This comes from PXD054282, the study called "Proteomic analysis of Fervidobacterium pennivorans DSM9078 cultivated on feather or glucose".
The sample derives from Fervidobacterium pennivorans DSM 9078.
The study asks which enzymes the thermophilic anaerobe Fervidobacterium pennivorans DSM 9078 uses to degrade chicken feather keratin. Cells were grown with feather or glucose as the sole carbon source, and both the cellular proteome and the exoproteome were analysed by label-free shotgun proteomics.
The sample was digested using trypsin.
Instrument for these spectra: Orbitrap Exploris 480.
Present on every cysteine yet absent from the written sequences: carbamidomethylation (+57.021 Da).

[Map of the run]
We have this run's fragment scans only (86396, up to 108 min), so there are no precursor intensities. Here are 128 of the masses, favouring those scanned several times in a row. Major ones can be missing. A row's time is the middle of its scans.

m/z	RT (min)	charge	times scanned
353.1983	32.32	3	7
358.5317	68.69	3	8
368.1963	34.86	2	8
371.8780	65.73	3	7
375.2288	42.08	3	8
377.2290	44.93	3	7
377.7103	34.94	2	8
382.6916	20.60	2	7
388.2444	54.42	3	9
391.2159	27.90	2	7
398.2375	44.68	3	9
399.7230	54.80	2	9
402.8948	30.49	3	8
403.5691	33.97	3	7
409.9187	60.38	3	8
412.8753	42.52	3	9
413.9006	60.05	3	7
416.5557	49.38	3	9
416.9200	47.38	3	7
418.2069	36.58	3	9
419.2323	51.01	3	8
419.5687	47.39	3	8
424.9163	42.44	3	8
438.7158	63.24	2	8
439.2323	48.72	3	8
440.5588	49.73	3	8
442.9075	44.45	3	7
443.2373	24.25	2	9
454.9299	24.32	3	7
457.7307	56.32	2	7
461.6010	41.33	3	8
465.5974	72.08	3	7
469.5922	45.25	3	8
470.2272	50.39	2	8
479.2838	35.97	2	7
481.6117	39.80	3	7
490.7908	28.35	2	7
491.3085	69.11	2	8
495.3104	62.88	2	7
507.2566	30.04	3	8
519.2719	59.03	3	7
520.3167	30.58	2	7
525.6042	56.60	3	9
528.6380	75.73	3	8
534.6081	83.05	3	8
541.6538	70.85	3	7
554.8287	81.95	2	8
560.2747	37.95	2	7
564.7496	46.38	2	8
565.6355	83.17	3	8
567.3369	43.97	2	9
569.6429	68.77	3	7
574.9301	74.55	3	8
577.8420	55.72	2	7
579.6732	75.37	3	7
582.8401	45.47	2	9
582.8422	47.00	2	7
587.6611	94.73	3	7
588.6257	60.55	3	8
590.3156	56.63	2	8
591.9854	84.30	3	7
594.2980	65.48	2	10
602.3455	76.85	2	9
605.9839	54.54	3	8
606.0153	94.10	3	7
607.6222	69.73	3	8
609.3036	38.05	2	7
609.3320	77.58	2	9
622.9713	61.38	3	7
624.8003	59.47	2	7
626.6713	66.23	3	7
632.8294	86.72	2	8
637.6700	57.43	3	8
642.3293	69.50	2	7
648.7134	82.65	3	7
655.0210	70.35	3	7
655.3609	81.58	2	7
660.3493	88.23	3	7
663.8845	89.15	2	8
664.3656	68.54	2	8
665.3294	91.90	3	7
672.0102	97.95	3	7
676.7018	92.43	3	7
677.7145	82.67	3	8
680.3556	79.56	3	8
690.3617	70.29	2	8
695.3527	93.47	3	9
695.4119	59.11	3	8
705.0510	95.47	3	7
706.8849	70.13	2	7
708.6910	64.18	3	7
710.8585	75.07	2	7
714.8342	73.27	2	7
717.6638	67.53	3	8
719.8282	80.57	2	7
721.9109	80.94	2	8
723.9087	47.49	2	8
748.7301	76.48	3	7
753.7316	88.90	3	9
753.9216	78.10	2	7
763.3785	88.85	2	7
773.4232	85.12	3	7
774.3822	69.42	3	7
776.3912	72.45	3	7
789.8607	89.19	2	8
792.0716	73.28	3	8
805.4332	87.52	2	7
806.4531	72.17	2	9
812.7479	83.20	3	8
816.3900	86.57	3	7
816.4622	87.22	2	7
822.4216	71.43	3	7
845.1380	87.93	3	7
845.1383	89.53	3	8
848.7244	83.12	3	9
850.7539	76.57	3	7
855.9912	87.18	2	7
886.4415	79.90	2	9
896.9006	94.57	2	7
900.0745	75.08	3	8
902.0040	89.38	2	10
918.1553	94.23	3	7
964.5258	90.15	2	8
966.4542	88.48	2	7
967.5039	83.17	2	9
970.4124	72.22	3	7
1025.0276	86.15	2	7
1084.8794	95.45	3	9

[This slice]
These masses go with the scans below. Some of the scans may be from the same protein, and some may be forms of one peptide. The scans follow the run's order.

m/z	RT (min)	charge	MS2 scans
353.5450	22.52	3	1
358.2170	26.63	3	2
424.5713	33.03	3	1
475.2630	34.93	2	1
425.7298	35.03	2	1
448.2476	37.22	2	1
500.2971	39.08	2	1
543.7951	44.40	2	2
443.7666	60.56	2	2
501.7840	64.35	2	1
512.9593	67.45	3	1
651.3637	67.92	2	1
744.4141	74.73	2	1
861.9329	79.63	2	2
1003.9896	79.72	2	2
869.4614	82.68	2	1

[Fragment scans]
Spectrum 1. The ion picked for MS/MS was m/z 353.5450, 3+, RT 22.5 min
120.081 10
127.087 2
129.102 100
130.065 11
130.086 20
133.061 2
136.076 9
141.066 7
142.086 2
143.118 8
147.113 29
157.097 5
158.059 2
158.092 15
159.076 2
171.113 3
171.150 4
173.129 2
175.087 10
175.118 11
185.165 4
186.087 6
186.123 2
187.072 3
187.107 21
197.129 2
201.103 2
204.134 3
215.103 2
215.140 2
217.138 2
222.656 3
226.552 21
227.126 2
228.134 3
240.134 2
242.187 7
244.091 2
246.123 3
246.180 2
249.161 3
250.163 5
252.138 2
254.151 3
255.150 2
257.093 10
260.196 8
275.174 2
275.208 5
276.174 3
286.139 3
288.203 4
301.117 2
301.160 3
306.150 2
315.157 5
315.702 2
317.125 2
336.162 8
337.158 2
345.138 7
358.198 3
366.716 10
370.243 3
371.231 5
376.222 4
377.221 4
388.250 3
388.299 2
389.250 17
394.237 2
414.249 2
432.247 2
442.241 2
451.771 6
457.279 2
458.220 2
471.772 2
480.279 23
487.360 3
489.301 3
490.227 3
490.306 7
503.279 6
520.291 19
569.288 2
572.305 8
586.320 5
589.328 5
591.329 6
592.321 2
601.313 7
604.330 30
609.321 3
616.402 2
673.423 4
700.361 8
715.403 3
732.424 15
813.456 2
Proposed peptides:
- VGGLKTDQLK (0.99)
Source protein: Periplasmic protein involved in polysaccharide export (Ferpe_0100, H9U9R9)
Annotated peaks: 147.11 y1, 260.20 y2, 503.28 y4, 604.33 y5, 732.42 y6, 366.72 y6^2, 451.77 y8^2, 480.28 y9^2, 157.10 b2, 130.09 y1-NH3, 242.19 y2-H2O, 370.24 y3-H2O, 371.23 y3-NH3, 586.32 y5-H2O, 715.40 y6-NH3, 414.25 y7-H2O^2, 129.10 a2, 186.12 a3, 143.12 GL-CO internal, 171.11 GL internal, 228.13 GGL internal, 244.09 DQ internal, 345.14 TDQ internal

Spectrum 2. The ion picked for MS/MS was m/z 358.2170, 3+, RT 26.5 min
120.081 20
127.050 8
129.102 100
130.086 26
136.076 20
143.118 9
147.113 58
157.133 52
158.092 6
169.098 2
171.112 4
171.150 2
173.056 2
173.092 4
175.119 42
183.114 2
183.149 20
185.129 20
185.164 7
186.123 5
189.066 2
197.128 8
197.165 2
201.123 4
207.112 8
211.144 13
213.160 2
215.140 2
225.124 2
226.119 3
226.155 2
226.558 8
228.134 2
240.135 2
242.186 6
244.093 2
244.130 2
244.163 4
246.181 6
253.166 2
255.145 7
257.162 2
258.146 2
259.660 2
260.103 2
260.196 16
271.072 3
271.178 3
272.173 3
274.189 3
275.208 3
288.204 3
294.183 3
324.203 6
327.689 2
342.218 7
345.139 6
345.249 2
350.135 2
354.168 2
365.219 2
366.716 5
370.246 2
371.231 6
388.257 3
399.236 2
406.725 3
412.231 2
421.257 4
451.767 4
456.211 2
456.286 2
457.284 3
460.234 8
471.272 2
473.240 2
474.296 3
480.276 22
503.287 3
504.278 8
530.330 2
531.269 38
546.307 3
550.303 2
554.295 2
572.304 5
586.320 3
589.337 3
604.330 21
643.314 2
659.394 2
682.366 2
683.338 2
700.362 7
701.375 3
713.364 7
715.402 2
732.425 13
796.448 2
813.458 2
Proposed peptides:
- IGGLKTDQLK (0.99)
Source protein: Periplasmic protein involved in polysaccharide export (Ferpe_0100, H9U9R9)
Annotated peaks: 147.11 y1, 260.20 y2, 388.26 y3, 503.29 y4, 604.33 y5, 732.43 y6, 366.72 y6^2, 451.77 y8^2, 480.28 y9^2, 171.11 b2, 228.13 b3, 813.46 b8, 129.10 y1-H2O, 130.09 y1-NH3, 242.19 y2-H2O, 370.25 y3-H2O, 371.23 y3-NH3, 586.32 y5-H2O, 715.40 y6-NH3, 471.27 y9-H2O^2, 226.16 b5-H2O^2, 143.12 a2, 345.14 TDQ internal

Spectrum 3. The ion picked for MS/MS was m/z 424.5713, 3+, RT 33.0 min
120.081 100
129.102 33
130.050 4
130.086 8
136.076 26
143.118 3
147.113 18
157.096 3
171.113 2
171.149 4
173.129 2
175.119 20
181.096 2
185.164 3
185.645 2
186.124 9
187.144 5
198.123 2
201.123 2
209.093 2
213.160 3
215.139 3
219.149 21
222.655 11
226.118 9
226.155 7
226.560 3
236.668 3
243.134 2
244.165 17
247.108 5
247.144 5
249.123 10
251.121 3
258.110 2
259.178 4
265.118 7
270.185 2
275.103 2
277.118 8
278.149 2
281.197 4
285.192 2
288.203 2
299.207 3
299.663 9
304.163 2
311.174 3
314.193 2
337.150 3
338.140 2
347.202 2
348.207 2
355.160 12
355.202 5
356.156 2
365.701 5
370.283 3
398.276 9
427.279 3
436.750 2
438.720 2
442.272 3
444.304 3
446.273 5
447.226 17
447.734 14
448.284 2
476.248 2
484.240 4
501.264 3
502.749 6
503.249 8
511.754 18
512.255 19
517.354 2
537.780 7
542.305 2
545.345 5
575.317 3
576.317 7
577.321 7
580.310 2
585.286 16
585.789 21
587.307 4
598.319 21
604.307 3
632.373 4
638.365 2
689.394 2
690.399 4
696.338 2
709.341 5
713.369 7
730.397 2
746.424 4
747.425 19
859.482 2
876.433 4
Proposed peptides:
- GKIVFEPQEPK (0.99)
Source protein: Periplasmic protein involved in polysaccharide export (Ferpe_0100, H9U9R9)
Annotated peaks: 147.11 y1, 244.17 y2, 501.26 y4, 598.32 y5, 299.66 y5^2, 186.12 b2, 299.21 b3, 398.28 b4, 545.35 b5, 129.10 y1-H2O, 130.09 y1-NH3, 226.16 y2-H2O, 484.24 y4-NH3, 580.31 y5-H2O, 281.20 b3-H2O, 370.28 a4, 337.15 EPQ-H2O internal, 355.16 EPQ internal, 120.08 imm(F)

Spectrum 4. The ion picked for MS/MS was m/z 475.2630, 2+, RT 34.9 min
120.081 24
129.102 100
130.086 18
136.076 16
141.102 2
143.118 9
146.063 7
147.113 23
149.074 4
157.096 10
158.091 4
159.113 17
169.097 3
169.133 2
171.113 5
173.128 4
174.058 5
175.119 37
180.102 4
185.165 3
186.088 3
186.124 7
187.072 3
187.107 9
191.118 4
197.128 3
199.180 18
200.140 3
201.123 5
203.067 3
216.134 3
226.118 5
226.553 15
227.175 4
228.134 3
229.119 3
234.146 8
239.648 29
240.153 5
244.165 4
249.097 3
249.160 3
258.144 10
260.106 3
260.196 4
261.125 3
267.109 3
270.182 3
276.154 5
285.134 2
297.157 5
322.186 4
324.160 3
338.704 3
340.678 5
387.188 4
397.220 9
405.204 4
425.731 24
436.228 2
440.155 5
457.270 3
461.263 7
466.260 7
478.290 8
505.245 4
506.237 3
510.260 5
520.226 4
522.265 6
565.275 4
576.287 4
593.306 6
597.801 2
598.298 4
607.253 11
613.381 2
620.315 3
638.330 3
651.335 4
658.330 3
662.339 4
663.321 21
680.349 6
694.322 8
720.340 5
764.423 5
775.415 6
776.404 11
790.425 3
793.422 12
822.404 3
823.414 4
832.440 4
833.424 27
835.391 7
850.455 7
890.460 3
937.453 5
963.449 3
Proposed peptides:
- VGLSDFRR (0.99)
Source protein: Periplasmic protein involved in polysaccharide export (Ferpe_0100, H9U9R9)
Annotated peaks: 175.12 y1, 478.29 y3, 297.16 y4^2, 680.35 y5, 340.68 y5^2, 793.42 y6, 397.22 y6^2, 850.46 y7, 425.73 y7^2, 157.10 b2, 270.18 b3, 775.42 b7, 158.09 y1-NH3, 461.26 y3-NH3, 576.29 y4-NH3, 662.34 y5-H2O, 663.32 y5-NH3, 776.40 y6-NH3, 832.44 y7-H2O, 833.42 y7-NH3, 129.10 a2, 466.26 precursor-H2O^2, 143.12 GL-CO internal, 171.11 GL internal, 173.13 LS-CO internal, 201.12 LS internal, 203.07 SD internal, 258.14 GLS internal, 506.24 SDFR internal, 120.08 imm(F)

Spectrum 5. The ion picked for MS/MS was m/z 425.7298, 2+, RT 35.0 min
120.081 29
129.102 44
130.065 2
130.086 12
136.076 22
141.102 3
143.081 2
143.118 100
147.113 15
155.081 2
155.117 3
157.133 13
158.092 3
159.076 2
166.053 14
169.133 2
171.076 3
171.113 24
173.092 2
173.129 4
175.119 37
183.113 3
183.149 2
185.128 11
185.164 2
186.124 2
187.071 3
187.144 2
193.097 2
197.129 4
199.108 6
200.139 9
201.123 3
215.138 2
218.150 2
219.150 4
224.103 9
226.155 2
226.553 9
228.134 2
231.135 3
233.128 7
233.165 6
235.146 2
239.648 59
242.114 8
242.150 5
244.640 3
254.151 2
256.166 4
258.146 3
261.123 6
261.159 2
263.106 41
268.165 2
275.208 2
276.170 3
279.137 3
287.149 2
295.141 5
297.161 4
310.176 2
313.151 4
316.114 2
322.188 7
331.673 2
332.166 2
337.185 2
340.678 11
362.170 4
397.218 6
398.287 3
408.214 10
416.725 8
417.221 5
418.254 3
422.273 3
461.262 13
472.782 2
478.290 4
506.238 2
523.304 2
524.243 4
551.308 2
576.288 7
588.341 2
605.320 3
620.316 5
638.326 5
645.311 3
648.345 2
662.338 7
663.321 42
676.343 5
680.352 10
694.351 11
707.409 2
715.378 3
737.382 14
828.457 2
Compared with scan 4, the neutral mass is about 99.07 Da lighter. Recurring here: that scan's y1, y3, y4^2, y5, y5^2 and y6^2. Moved by the same mass: scan 4's b3 to 171.11 (b2 here), b7 to 676.34 (b6 here).
Proposed peptides:
- GLSDFRR (0.95)
Source protein: Periplasmic protein involved in polysaccharide export (Ferpe_0100, H9U9R9)
Annotated peaks: 175.12 y1, 478.29 y3, 297.16 y4^2, 680.35 y5, 340.68 y5^2, 397.22 y6^2, 171.11 b2, 258.15 b3, 676.34 b6, 158.09 y1-NH3, 461.26 y3-NH3, 576.29 y4-NH3, 662.34 y5-H2O, 663.32 y5-NH3, 331.67 y5-H2O^2, 332.17 y5-NH3^2, 143.12 a2, 648.35 a6, 416.73 precursor-H2O^2, 417.22 precursor-NH3^2, 506.24 SDFR internal, 120.08 imm(F)

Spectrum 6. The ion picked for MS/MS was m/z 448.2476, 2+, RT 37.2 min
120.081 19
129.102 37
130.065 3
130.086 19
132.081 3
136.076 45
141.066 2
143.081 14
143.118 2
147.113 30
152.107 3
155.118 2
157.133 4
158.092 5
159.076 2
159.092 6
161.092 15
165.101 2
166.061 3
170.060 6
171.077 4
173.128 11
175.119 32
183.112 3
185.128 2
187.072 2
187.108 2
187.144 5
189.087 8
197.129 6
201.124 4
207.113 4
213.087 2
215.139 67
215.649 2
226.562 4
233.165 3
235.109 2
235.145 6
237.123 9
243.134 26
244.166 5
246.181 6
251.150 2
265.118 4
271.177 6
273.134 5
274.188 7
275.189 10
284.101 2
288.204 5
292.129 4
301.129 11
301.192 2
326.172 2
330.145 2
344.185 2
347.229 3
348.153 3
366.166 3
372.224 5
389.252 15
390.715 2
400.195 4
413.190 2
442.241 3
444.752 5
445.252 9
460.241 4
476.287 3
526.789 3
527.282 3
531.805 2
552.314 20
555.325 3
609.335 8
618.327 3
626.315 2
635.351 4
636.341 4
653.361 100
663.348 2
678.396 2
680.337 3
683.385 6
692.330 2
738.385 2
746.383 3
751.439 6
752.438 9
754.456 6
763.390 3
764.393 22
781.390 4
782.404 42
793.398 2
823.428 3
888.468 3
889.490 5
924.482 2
Proposed peptides:
- LETYTLR (0.99)
Source protein: Periplasmic protein involved in polysaccharide export (Ferpe_0100, H9U9R9)
Annotated peaks: 175.12 y1, 288.20 y2, 389.25 y3, 552.31 y4, 653.36 y5, 782.40 y6, 243.13 b2, 344.19 b3, 158.09 y1-NH3, 271.18 y2-NH3, 372.22 y3-NH3, 635.35 y5-H2O, 636.34 y5-NH3, 764.39 y6-H2O, 326.17 b3-H2O, 215.14 a2, 237.12 TY-CO internal, 265.12 TY internal, 348.15 TYT-H2O internal, 366.17 TYT internal, 136.08 imm(Y)

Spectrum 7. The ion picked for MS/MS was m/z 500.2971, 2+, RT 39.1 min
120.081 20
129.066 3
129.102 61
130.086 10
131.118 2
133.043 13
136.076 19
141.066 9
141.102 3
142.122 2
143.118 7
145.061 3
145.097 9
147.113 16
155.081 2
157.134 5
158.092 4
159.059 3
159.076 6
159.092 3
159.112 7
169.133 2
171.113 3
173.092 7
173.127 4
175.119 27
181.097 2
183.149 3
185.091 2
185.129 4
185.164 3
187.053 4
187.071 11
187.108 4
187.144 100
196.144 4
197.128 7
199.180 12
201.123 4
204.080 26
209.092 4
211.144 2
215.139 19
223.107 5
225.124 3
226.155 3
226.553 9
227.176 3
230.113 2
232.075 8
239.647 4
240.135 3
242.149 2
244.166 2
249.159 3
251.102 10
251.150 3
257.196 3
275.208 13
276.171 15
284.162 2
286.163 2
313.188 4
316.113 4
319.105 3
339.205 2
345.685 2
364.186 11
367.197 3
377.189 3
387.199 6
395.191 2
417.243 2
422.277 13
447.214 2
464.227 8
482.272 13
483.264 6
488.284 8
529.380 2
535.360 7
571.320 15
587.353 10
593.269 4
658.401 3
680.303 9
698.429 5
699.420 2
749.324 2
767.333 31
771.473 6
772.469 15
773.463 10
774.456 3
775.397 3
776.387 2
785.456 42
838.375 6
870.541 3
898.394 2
Proposed peptides:
- TLSYIFKK (0.99)
Source protein: Periplasmic protein involved in polysaccharide export (Ferpe_0100, H9U9R9)
Annotated peaks: 147.11 y1, 275.21 y2, 422.28 y3, 535.36 y4, 698.43 y5, 785.46 y6, 215.14 b2, 129.10 y1-H2O, 130.09 y1-NH3, 257.20 y2-H2O, 197.13 b2-H2O, 284.16 b3-H2O, 187.14 a2, 364.19 LSY internal, 120.08 imm(F), 136.08 imm(Y)

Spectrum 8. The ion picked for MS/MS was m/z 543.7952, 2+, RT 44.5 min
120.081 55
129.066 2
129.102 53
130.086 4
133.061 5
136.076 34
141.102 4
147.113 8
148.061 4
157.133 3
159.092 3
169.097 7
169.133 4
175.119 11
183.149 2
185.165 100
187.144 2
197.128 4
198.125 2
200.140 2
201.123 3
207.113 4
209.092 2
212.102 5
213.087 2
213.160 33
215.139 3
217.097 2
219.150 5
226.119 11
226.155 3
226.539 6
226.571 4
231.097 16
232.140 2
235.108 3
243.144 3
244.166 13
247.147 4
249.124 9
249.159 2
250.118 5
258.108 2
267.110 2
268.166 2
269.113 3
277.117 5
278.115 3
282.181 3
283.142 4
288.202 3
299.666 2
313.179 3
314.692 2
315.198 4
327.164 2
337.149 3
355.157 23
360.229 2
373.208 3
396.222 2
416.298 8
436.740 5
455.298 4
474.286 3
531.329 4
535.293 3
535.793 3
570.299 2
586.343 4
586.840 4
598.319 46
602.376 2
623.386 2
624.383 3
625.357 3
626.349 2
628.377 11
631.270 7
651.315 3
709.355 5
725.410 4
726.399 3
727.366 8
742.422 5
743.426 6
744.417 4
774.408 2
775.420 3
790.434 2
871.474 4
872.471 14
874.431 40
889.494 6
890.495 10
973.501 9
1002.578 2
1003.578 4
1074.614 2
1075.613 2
Against scan 3, this peptide measures about 185.12 Da lighter. Shared peaks include that scan's y1, y2, y5 and y5^2. Shifted by that mass: that scan's b4 to 213.16 (b2 here), b5 to 360.23 (b3 here).
Proposed peptides:
- IVFEPQEPK (0.99)
Source protein: Periplasmic protein involved in polysaccharide export (Ferpe_0100, H9U9R9)
Annotated peaks: 147.11 y1, 244.17 y2, 373.21 y3, 598.32 y5, 299.67 y5^2, 727.37 y6, 874.43 y7, 973.50 y8, 213.16 b2, 360.23 b3, 129.10 y1-H2O, 130.09 y1-NH3, 226.16 y2-H2O, 709.36 y6-H2O, 185.17 a2, 198.13 PQ-CO internal, 219.15 VF-CO internal, 226.12 PQ internal, 247.15 VF internal, 249.12 FE-CO internal, 258.11 QE internal, 277.12 FE internal, 120.08 imm(F)
Another precursor seems to contribute: LVKNPAIFNPDKLR (3+, m/z 542.32): 175.12 y1, 288.20 y2, 416.30 y3, 455.30 b4, 531.33 y4, 623.39 b6, 628.38 y5, 742.42 y6, 889.49 y7, 1002.58 y8

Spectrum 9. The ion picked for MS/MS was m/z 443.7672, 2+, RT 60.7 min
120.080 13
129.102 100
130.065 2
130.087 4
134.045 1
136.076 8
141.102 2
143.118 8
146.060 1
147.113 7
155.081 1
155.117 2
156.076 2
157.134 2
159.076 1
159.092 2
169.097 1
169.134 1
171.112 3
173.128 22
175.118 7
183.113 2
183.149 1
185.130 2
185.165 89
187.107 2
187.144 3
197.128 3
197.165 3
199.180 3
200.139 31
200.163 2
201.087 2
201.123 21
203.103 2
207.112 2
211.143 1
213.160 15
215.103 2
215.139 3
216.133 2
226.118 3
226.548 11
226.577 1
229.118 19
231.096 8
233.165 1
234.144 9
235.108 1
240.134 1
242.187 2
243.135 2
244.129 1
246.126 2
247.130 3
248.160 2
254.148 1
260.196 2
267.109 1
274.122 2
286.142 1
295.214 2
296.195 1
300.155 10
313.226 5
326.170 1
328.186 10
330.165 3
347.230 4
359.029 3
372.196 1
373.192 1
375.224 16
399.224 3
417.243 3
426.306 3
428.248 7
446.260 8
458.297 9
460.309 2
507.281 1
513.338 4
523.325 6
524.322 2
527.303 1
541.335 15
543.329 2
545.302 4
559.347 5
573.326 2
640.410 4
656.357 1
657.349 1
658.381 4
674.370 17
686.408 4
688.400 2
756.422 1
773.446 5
Proposed peptides:
- LVDLAKLD (0.99)
Source protein: Periplasmic protein involved in polysaccharide export (Ferpe_0100, H9U9R9)
Annotated peaks: 134.05 y1, 247.13 y2, 375.22 y3, 446.26 y4, 559.35 y5, 674.37 y6, 773.45 y7, 213.16 b2, 328.19 b3, 640.41 b6, 229.12 y2-H2O, 428.25 y4-H2O, 541.34 y5-H2O, 656.36 y6-H2O, 657.35 y6-NH3, 756.42 y7-NH3, 185.17 a2, 300.16 DLA internal, 313.23 LAK internal, 399.22 VDLA internal, 426.31 LAKL internal

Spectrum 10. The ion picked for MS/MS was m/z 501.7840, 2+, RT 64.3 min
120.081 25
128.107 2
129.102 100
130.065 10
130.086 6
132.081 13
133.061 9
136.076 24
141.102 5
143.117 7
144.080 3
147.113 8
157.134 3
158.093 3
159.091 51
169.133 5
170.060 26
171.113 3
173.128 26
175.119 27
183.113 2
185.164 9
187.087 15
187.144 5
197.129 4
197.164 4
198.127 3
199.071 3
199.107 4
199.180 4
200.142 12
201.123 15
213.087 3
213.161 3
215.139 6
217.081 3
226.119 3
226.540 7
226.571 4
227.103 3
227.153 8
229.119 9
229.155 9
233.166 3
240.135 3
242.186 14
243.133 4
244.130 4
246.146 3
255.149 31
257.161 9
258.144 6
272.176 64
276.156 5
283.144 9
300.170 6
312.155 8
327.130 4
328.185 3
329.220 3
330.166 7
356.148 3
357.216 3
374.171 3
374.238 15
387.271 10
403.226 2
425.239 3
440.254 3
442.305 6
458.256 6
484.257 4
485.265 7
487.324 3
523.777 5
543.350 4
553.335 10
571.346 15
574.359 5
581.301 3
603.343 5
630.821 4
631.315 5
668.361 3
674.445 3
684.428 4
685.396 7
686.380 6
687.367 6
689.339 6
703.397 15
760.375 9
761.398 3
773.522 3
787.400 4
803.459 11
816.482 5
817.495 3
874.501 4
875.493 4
Proposed peptides:
- WIESIKIN (0.98)
Source protein: Periplasmic protein involved in polysaccharide export (Ferpe_0100, H9U9R9)
Annotated peaks: 133.06 y1, 246.15 y2, 374.24 y3, 487.32 y4, 574.36 y5, 703.40 y6, 816.48 y7, 300.17 b2, 229.12 y2-NH3, 357.22 y3-NH3, 272.18 a2, 312.16 IES-H2O internal, 329.22 SIK internal, 330.17 IES internal, 442.31 SIKI internal, 159.09 imm(W)

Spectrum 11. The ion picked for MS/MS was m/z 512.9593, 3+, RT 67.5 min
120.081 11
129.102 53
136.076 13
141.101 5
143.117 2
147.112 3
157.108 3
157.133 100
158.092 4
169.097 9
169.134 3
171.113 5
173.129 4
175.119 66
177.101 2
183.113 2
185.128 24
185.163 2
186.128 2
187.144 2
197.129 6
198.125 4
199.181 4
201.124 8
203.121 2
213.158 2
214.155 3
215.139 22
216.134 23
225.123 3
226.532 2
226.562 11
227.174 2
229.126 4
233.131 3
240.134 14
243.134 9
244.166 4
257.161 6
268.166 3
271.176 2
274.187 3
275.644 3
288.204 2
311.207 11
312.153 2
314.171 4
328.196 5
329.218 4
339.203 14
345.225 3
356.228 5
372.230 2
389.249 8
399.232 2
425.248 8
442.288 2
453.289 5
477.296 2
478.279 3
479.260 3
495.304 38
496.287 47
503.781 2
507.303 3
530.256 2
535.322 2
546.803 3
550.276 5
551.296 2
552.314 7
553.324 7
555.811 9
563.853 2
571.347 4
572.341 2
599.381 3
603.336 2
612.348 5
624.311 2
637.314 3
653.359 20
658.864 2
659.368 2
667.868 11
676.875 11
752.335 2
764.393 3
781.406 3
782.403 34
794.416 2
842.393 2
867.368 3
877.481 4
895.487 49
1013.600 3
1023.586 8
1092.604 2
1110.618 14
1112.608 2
Compared with scan 6, the neutral mass is about 641.38 Da heavier. Shared peaks include that scan's y1, y2, y3, y4, y5 and y6.
Proposed peptides:
- AIELSKLETYTLR (0.99)
Source protein: Periplasmic protein involved in polysaccharide export (Ferpe_0100, H9U9R9)
Annotated peaks: 175.12 y1, 288.20 y2, 389.25 y3, 552.31 y4, 653.36 y5, 782.40 y6, 895.49 y7, 1023.59 y8, 1110.62 y9, 555.81 y9^2, 612.35 y10^2, 676.88 y11^2, 185.13 b2, 314.17 b3, 157.11 y1-H2O, 158.09 y1-NH3, 271.18 y2-NH3, 764.39 y6-H2O, 877.48 y7-H2O, 503.78 y8-NH3^2, 1092.60 y9-H2O, 546.80 y9-H2O^2, 667.87 y11-H2O^2, 157.13 a2, 173.13 LS-CO internal, 183.11 LS-H2O internal, 187.14 TL-CO internal, 197.13 TL-H2O internal, 198.13 SK-H2O internal, 201.12 LS internal, 215.14 TL internal, 216.13 SK internal, 225.12 IE-H2O internal, 243.13 IE internal, 311.21 LSK-H2O internal, 329.22 LSK internal, 136.08 imm(Y)
Another precursor seems to contribute: IKVMVVDDSPFMR (3+, m/z 512.93): 550.28 y4, 637.31 y5, 752.34 y6, 867.37 y7

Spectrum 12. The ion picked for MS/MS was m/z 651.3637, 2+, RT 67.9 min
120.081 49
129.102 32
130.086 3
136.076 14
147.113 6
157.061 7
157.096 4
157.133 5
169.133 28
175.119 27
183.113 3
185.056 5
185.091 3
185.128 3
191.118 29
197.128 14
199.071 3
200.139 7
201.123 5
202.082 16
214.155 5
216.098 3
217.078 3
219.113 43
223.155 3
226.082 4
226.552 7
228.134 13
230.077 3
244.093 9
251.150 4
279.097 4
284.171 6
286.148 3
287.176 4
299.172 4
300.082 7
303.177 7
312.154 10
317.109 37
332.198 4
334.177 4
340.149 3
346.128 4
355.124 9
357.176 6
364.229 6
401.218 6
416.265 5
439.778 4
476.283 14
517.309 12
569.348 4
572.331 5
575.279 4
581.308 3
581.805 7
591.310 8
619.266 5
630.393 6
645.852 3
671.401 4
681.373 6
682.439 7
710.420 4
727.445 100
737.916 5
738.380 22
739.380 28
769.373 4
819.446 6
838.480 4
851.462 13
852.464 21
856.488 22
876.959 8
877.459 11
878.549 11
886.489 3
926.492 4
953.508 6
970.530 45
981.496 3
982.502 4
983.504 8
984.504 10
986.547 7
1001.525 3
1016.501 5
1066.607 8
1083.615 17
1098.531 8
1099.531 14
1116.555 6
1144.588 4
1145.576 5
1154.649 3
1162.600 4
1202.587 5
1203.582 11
Proposed peptides:
- FALNEPITIQR (0.99)
Source protein: Periplasmic protein involved in polysaccharide export (Ferpe_0100, H9U9R9)
Annotated peaks: 175.12 y1, 303.18 y2, 416.27 y3, 517.31 y4, 630.39 y5, 727.45 y6, 364.23 y6^2, 856.49 y7, 970.53 y8, 1083.62 y9, 1154.65 y10, 219.11 b2, 332.20 b3, 575.28 b5, 286.15 y2-NH3, 710.42 y6-NH3, 838.48 y7-H2O, 953.51 y8-NH3, 191.12 a2, 299.17 ALN internal, 357.18 LNE internal, 120.08 imm(F)

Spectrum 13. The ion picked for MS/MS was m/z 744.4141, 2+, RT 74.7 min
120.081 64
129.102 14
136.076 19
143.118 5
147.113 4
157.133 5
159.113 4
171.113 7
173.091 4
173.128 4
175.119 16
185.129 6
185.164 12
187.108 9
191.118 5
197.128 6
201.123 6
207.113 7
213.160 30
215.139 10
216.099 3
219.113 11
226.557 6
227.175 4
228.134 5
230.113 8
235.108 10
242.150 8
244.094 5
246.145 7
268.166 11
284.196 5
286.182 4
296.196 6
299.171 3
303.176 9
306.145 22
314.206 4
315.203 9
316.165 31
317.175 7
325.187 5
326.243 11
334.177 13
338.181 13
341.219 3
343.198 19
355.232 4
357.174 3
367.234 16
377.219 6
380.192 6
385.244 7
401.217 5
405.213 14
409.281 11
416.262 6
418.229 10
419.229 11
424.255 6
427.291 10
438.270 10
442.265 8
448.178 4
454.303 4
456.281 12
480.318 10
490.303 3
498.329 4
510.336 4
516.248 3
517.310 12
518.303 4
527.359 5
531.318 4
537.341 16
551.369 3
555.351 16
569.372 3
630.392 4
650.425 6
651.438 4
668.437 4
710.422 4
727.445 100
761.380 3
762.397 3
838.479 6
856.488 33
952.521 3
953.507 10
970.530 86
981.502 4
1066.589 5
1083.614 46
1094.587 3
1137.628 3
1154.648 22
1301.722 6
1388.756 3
Against scan 12, the neutral mass is about 186.10 Da heavier. Recurring here: that scan's y3, y4, y5, y6, y7, y8, y9 and y10. Shifted by that mass: that scan's b2 to 405.21 (b4 here), b3 to 518.30 (b5 here), b5 to 761.38 (b7 here).
Proposed peptides:
- VSFALNEPITIQR (0.99)
Source protein: Periplasmic protein involved in polysaccharide export (Ferpe_0100, H9U9R9)
Annotated peaks: 175.12 y1, 303.18 y2, 416.26 y3, 517.31 y4, 630.39 y5, 727.45 y6, 856.49 y7, 970.53 y8, 1083.61 y9, 1154.65 y10, 1301.72 y11, 1388.76 y12, 187.11 b2, 334.18 b3, 405.21 b4, 518.30 b5, 761.38 b7, 710.42 y6-NH3, 838.48 y7-H2O, 952.52 y8-H2O, 1066.59 y9-NH3, 1137.63 y10-NH3, 316.17 b3-H2O, 953.51 b9-H2O, 159.11 a2, 377.22 a4, 490.30 a5, 157.13 AL-CO internal, 185.13 AL internal, 191.12 FA-CO internal, 197.13 IT-H2O internal, 207.11 SF-CO internal, 215.14 IT internal, 216.10 NE-CO internal, 219.11 FA internal, 228.13 LN internal, 235.11 SF internal, 242.15 IQ internal, 244.09 NE internal, 299.17 ALN internal, 306.15 SFA internal, 325.19 TIQ-H2O internal, 343.20 TIQ internal, 357.17 LNE internal, 419.23 SFAL internal, 456.28 ITIQ internal, 120.08 imm(F)

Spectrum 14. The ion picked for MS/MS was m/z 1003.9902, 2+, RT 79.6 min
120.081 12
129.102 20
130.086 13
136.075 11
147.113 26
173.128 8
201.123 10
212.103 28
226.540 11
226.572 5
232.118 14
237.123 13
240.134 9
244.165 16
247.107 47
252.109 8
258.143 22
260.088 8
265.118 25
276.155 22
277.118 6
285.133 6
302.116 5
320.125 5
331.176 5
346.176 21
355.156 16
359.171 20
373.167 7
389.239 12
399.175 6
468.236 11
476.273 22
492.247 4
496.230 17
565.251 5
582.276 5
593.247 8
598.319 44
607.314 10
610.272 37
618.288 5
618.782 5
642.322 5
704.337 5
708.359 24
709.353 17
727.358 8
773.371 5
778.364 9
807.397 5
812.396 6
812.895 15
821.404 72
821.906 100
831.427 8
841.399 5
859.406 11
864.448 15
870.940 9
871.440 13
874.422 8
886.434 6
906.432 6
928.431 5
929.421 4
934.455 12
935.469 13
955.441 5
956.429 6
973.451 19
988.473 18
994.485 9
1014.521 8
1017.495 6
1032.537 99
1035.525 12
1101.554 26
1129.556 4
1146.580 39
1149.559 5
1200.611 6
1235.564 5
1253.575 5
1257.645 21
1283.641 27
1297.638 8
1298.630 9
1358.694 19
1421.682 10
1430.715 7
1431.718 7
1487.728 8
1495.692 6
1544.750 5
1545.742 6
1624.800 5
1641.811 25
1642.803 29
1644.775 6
Proposed peptides:
- LSGDFETGVINFEPQEPK (0.99)
Source protein: Periplasmic protein involved in polysaccharide export (Ferpe_0100, H9U9R9)
Annotated peaks: 147.11 y1, 244.17 y2, 598.32 y5, 727.36 y6, 874.42 y7, 988.47 y8, 1101.55 y9, 1257.65 y11, 1358.69 y12, 1487.73 y13, 201.12 b2, 258.14 b3, 373.17 b4, 129.10 y1-H2O, 130.09 y1-NH3, 709.35 y6-H2O, 240.13 b3-H2O, 355.16 b4-H2O, 173.13 a2, 260.09 SGD internal, 320.13 GDF internal, 120.08 imm(F)

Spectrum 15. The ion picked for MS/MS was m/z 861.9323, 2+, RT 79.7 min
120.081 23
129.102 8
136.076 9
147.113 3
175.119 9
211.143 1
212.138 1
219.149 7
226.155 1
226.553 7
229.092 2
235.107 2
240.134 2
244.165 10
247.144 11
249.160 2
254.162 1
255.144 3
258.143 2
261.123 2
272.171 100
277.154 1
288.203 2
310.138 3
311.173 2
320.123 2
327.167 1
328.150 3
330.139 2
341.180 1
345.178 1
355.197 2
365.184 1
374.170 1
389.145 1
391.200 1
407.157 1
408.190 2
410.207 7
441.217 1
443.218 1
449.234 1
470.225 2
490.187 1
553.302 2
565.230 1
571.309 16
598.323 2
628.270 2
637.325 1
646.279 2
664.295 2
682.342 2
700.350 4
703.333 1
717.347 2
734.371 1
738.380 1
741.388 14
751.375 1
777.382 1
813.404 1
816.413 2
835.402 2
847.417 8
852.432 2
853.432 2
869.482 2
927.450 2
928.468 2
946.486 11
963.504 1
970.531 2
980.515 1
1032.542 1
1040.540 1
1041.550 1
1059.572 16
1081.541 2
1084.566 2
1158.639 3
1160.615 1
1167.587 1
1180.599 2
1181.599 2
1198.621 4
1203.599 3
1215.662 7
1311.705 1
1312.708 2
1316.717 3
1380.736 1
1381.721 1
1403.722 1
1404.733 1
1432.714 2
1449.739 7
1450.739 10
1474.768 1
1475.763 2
Proposed peptides:
- GDFSTGVIVFEPTEPK (0.99)
Source protein: Periplasmic protein involved in polysaccharide export (Ferpe_0100, H9U9R9)
Annotated peaks: 147.11 y1, 244.17 y2, 571.31 y5, 700.35 y6, 847.42 y7, 946.49 y8, 1059.57 y9, 1158.64 y10, 1215.66 y11, 1316.72 y12, 320.12 b3, 407.16 b4, 565.23 b6, 664.30 b7, 777.38 b8, 129.10 y1-H2O, 226.16 y2-H2O, 355.20 y3-H2O, 553.30 y5-H2O, 682.34 y6-H2O, 928.47 y8-H2O, 1041.55 y9-H2O, 1198.62 y11-NH3, 389.15 b4-H2O, 490.19 b5-H2O, 646.28 b7-H2O, 240.13 TGV-H2O internal, 258.14 TGV internal, 310.14 EPT-H2O internal, 328.15 EPT internal, 345.18 STGV internal, 374.17 FEP internal, 120.08 imm(F)

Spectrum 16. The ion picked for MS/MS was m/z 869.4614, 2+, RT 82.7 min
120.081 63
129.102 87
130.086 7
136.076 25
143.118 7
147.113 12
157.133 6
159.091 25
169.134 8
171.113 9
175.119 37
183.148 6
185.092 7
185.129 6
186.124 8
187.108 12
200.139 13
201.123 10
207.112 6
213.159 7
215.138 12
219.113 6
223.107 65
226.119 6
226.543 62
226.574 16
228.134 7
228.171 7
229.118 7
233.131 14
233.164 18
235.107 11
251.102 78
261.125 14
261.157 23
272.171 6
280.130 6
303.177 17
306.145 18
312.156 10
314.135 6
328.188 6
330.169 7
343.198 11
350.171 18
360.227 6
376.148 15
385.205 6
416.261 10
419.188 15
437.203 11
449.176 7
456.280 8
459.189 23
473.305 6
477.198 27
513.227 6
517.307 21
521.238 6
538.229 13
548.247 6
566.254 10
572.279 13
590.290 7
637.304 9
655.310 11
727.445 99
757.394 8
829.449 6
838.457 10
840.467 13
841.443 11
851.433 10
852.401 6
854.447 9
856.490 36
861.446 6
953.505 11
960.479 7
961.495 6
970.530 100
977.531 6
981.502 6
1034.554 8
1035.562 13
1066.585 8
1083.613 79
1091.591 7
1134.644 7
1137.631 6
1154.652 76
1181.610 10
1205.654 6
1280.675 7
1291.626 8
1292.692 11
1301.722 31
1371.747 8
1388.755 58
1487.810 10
Relative to scan 13, this peptide measures about 250.09 Da heavier. The peaks in common include scan 13's y4, y6, y7, y8, y9, y10, y11 and y12. Shifted by that mass: scan 13's b2 to 437.20 (b4 here), b4 to 655.31 (b6 here).
Proposed peptides:
- SYVSFALNEPITIQR (0.99)
Source protein: Periplasmic protein involved in polysaccharide export (Ferpe_0100, H9U9R9)
Annotated peaks: 175.12 y1, 303.18 y2, 416.26 y3, 517.31 y4, 727.45 y6, 856.49 y7, 970.53 y8, 1083.61 y9, 1154.65 y10, 1301.72 y11, 1388.76 y12, 1487.81 y13, 251.10 b2, 350.17 b3, 437.20 b4, 655.31 b6, 953.51 y8-NH3, 1066.59 y9-NH3, 1137.63 y10-NH3, 419.19 b4-H2O, 566.25 b5-H2O, 223.11 a2, 157.13 AL-CO internal, 185.13 AL internal, 187.11 VS internal, 200.14 LN-CO internal, 207.11 SF-CO internal, 215.14 IT internal, 219.11 FA internal, 228.13 LN internal, 235.11 SF internal, 306.15 SFA internal, 343.20 TIQ internal, 456.28 ITIQ internal, 120.08 imm(F), 136.08 imm(Y)

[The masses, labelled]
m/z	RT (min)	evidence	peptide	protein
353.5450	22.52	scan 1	VGGLKTDQLK	Periplasmic protein involved in polysaccharide export (H9U9R9)
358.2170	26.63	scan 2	IGGLKTDQLK	Periplasmic protein involved in polysaccharide export (H9U9R9)
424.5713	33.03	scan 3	GKIVFEPQEPK	Periplasmic protein involved in polysaccharide export (H9U9R9)
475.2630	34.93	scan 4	VGLSDFRR	Periplasmic protein involved in polysaccharide export (H9U9R9)
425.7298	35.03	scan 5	GLSDFRR	Periplasmic protein involved in polysaccharide export (H9U9R9)
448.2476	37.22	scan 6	LETYTLR	Periplasmic protein involved in polysaccharide export (H9U9R9)
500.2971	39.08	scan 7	TLSYIFKK	Periplasmic protein involved in polysaccharide export (H9U9R9)
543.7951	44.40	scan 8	IVFEPQEPK	Periplasmic protein involved in polysaccharide export (H9U9R9)
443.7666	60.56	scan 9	LVDLAKLD	Periplasmic protein involved in polysaccharide export (H9U9R9)
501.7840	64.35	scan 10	WIESIKIN	Periplasmic protein involved in polysaccharide export (H9U9R9)
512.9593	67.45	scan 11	AIELSKLETYTLR	Periplasmic protein involved in polysaccharide export (H9U9R9)
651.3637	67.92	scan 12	FALNEPITIQR	Periplasmic protein involved in polysaccharide export (H9U9R9)
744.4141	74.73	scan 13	VSFALNEPITIQR	Periplasmic protein involved in polysaccharide export (H9U9R9)
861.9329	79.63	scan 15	GDFSTGVIVFEPTEPK	Periplasmic protein involved in polysaccharide export (H9U9R9)
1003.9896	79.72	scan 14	LSGDFETGVINFEPQEPK	Periplasmic protein involved in polysaccharide export (H9U9R9)
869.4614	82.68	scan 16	SYVSFALNEPITIQR	Periplasmic protein involved in polysaccharide export (H9U9R9)

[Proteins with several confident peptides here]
- Scans 1, 2, 3, 4, 5, 6, 7, 8, 9, 10, 11, 12, 13, 14, 15 and 16: 16 peptides of Periplasmic protein involved in polysaccharide export (Ferpe_0100, H9U9R9). These scans cover residues 349-364, 373-382, 393-400, 497-514, 523-540, 543-555, 580-590, 669-676, 736-750 and 755-762 of its 1148 residues.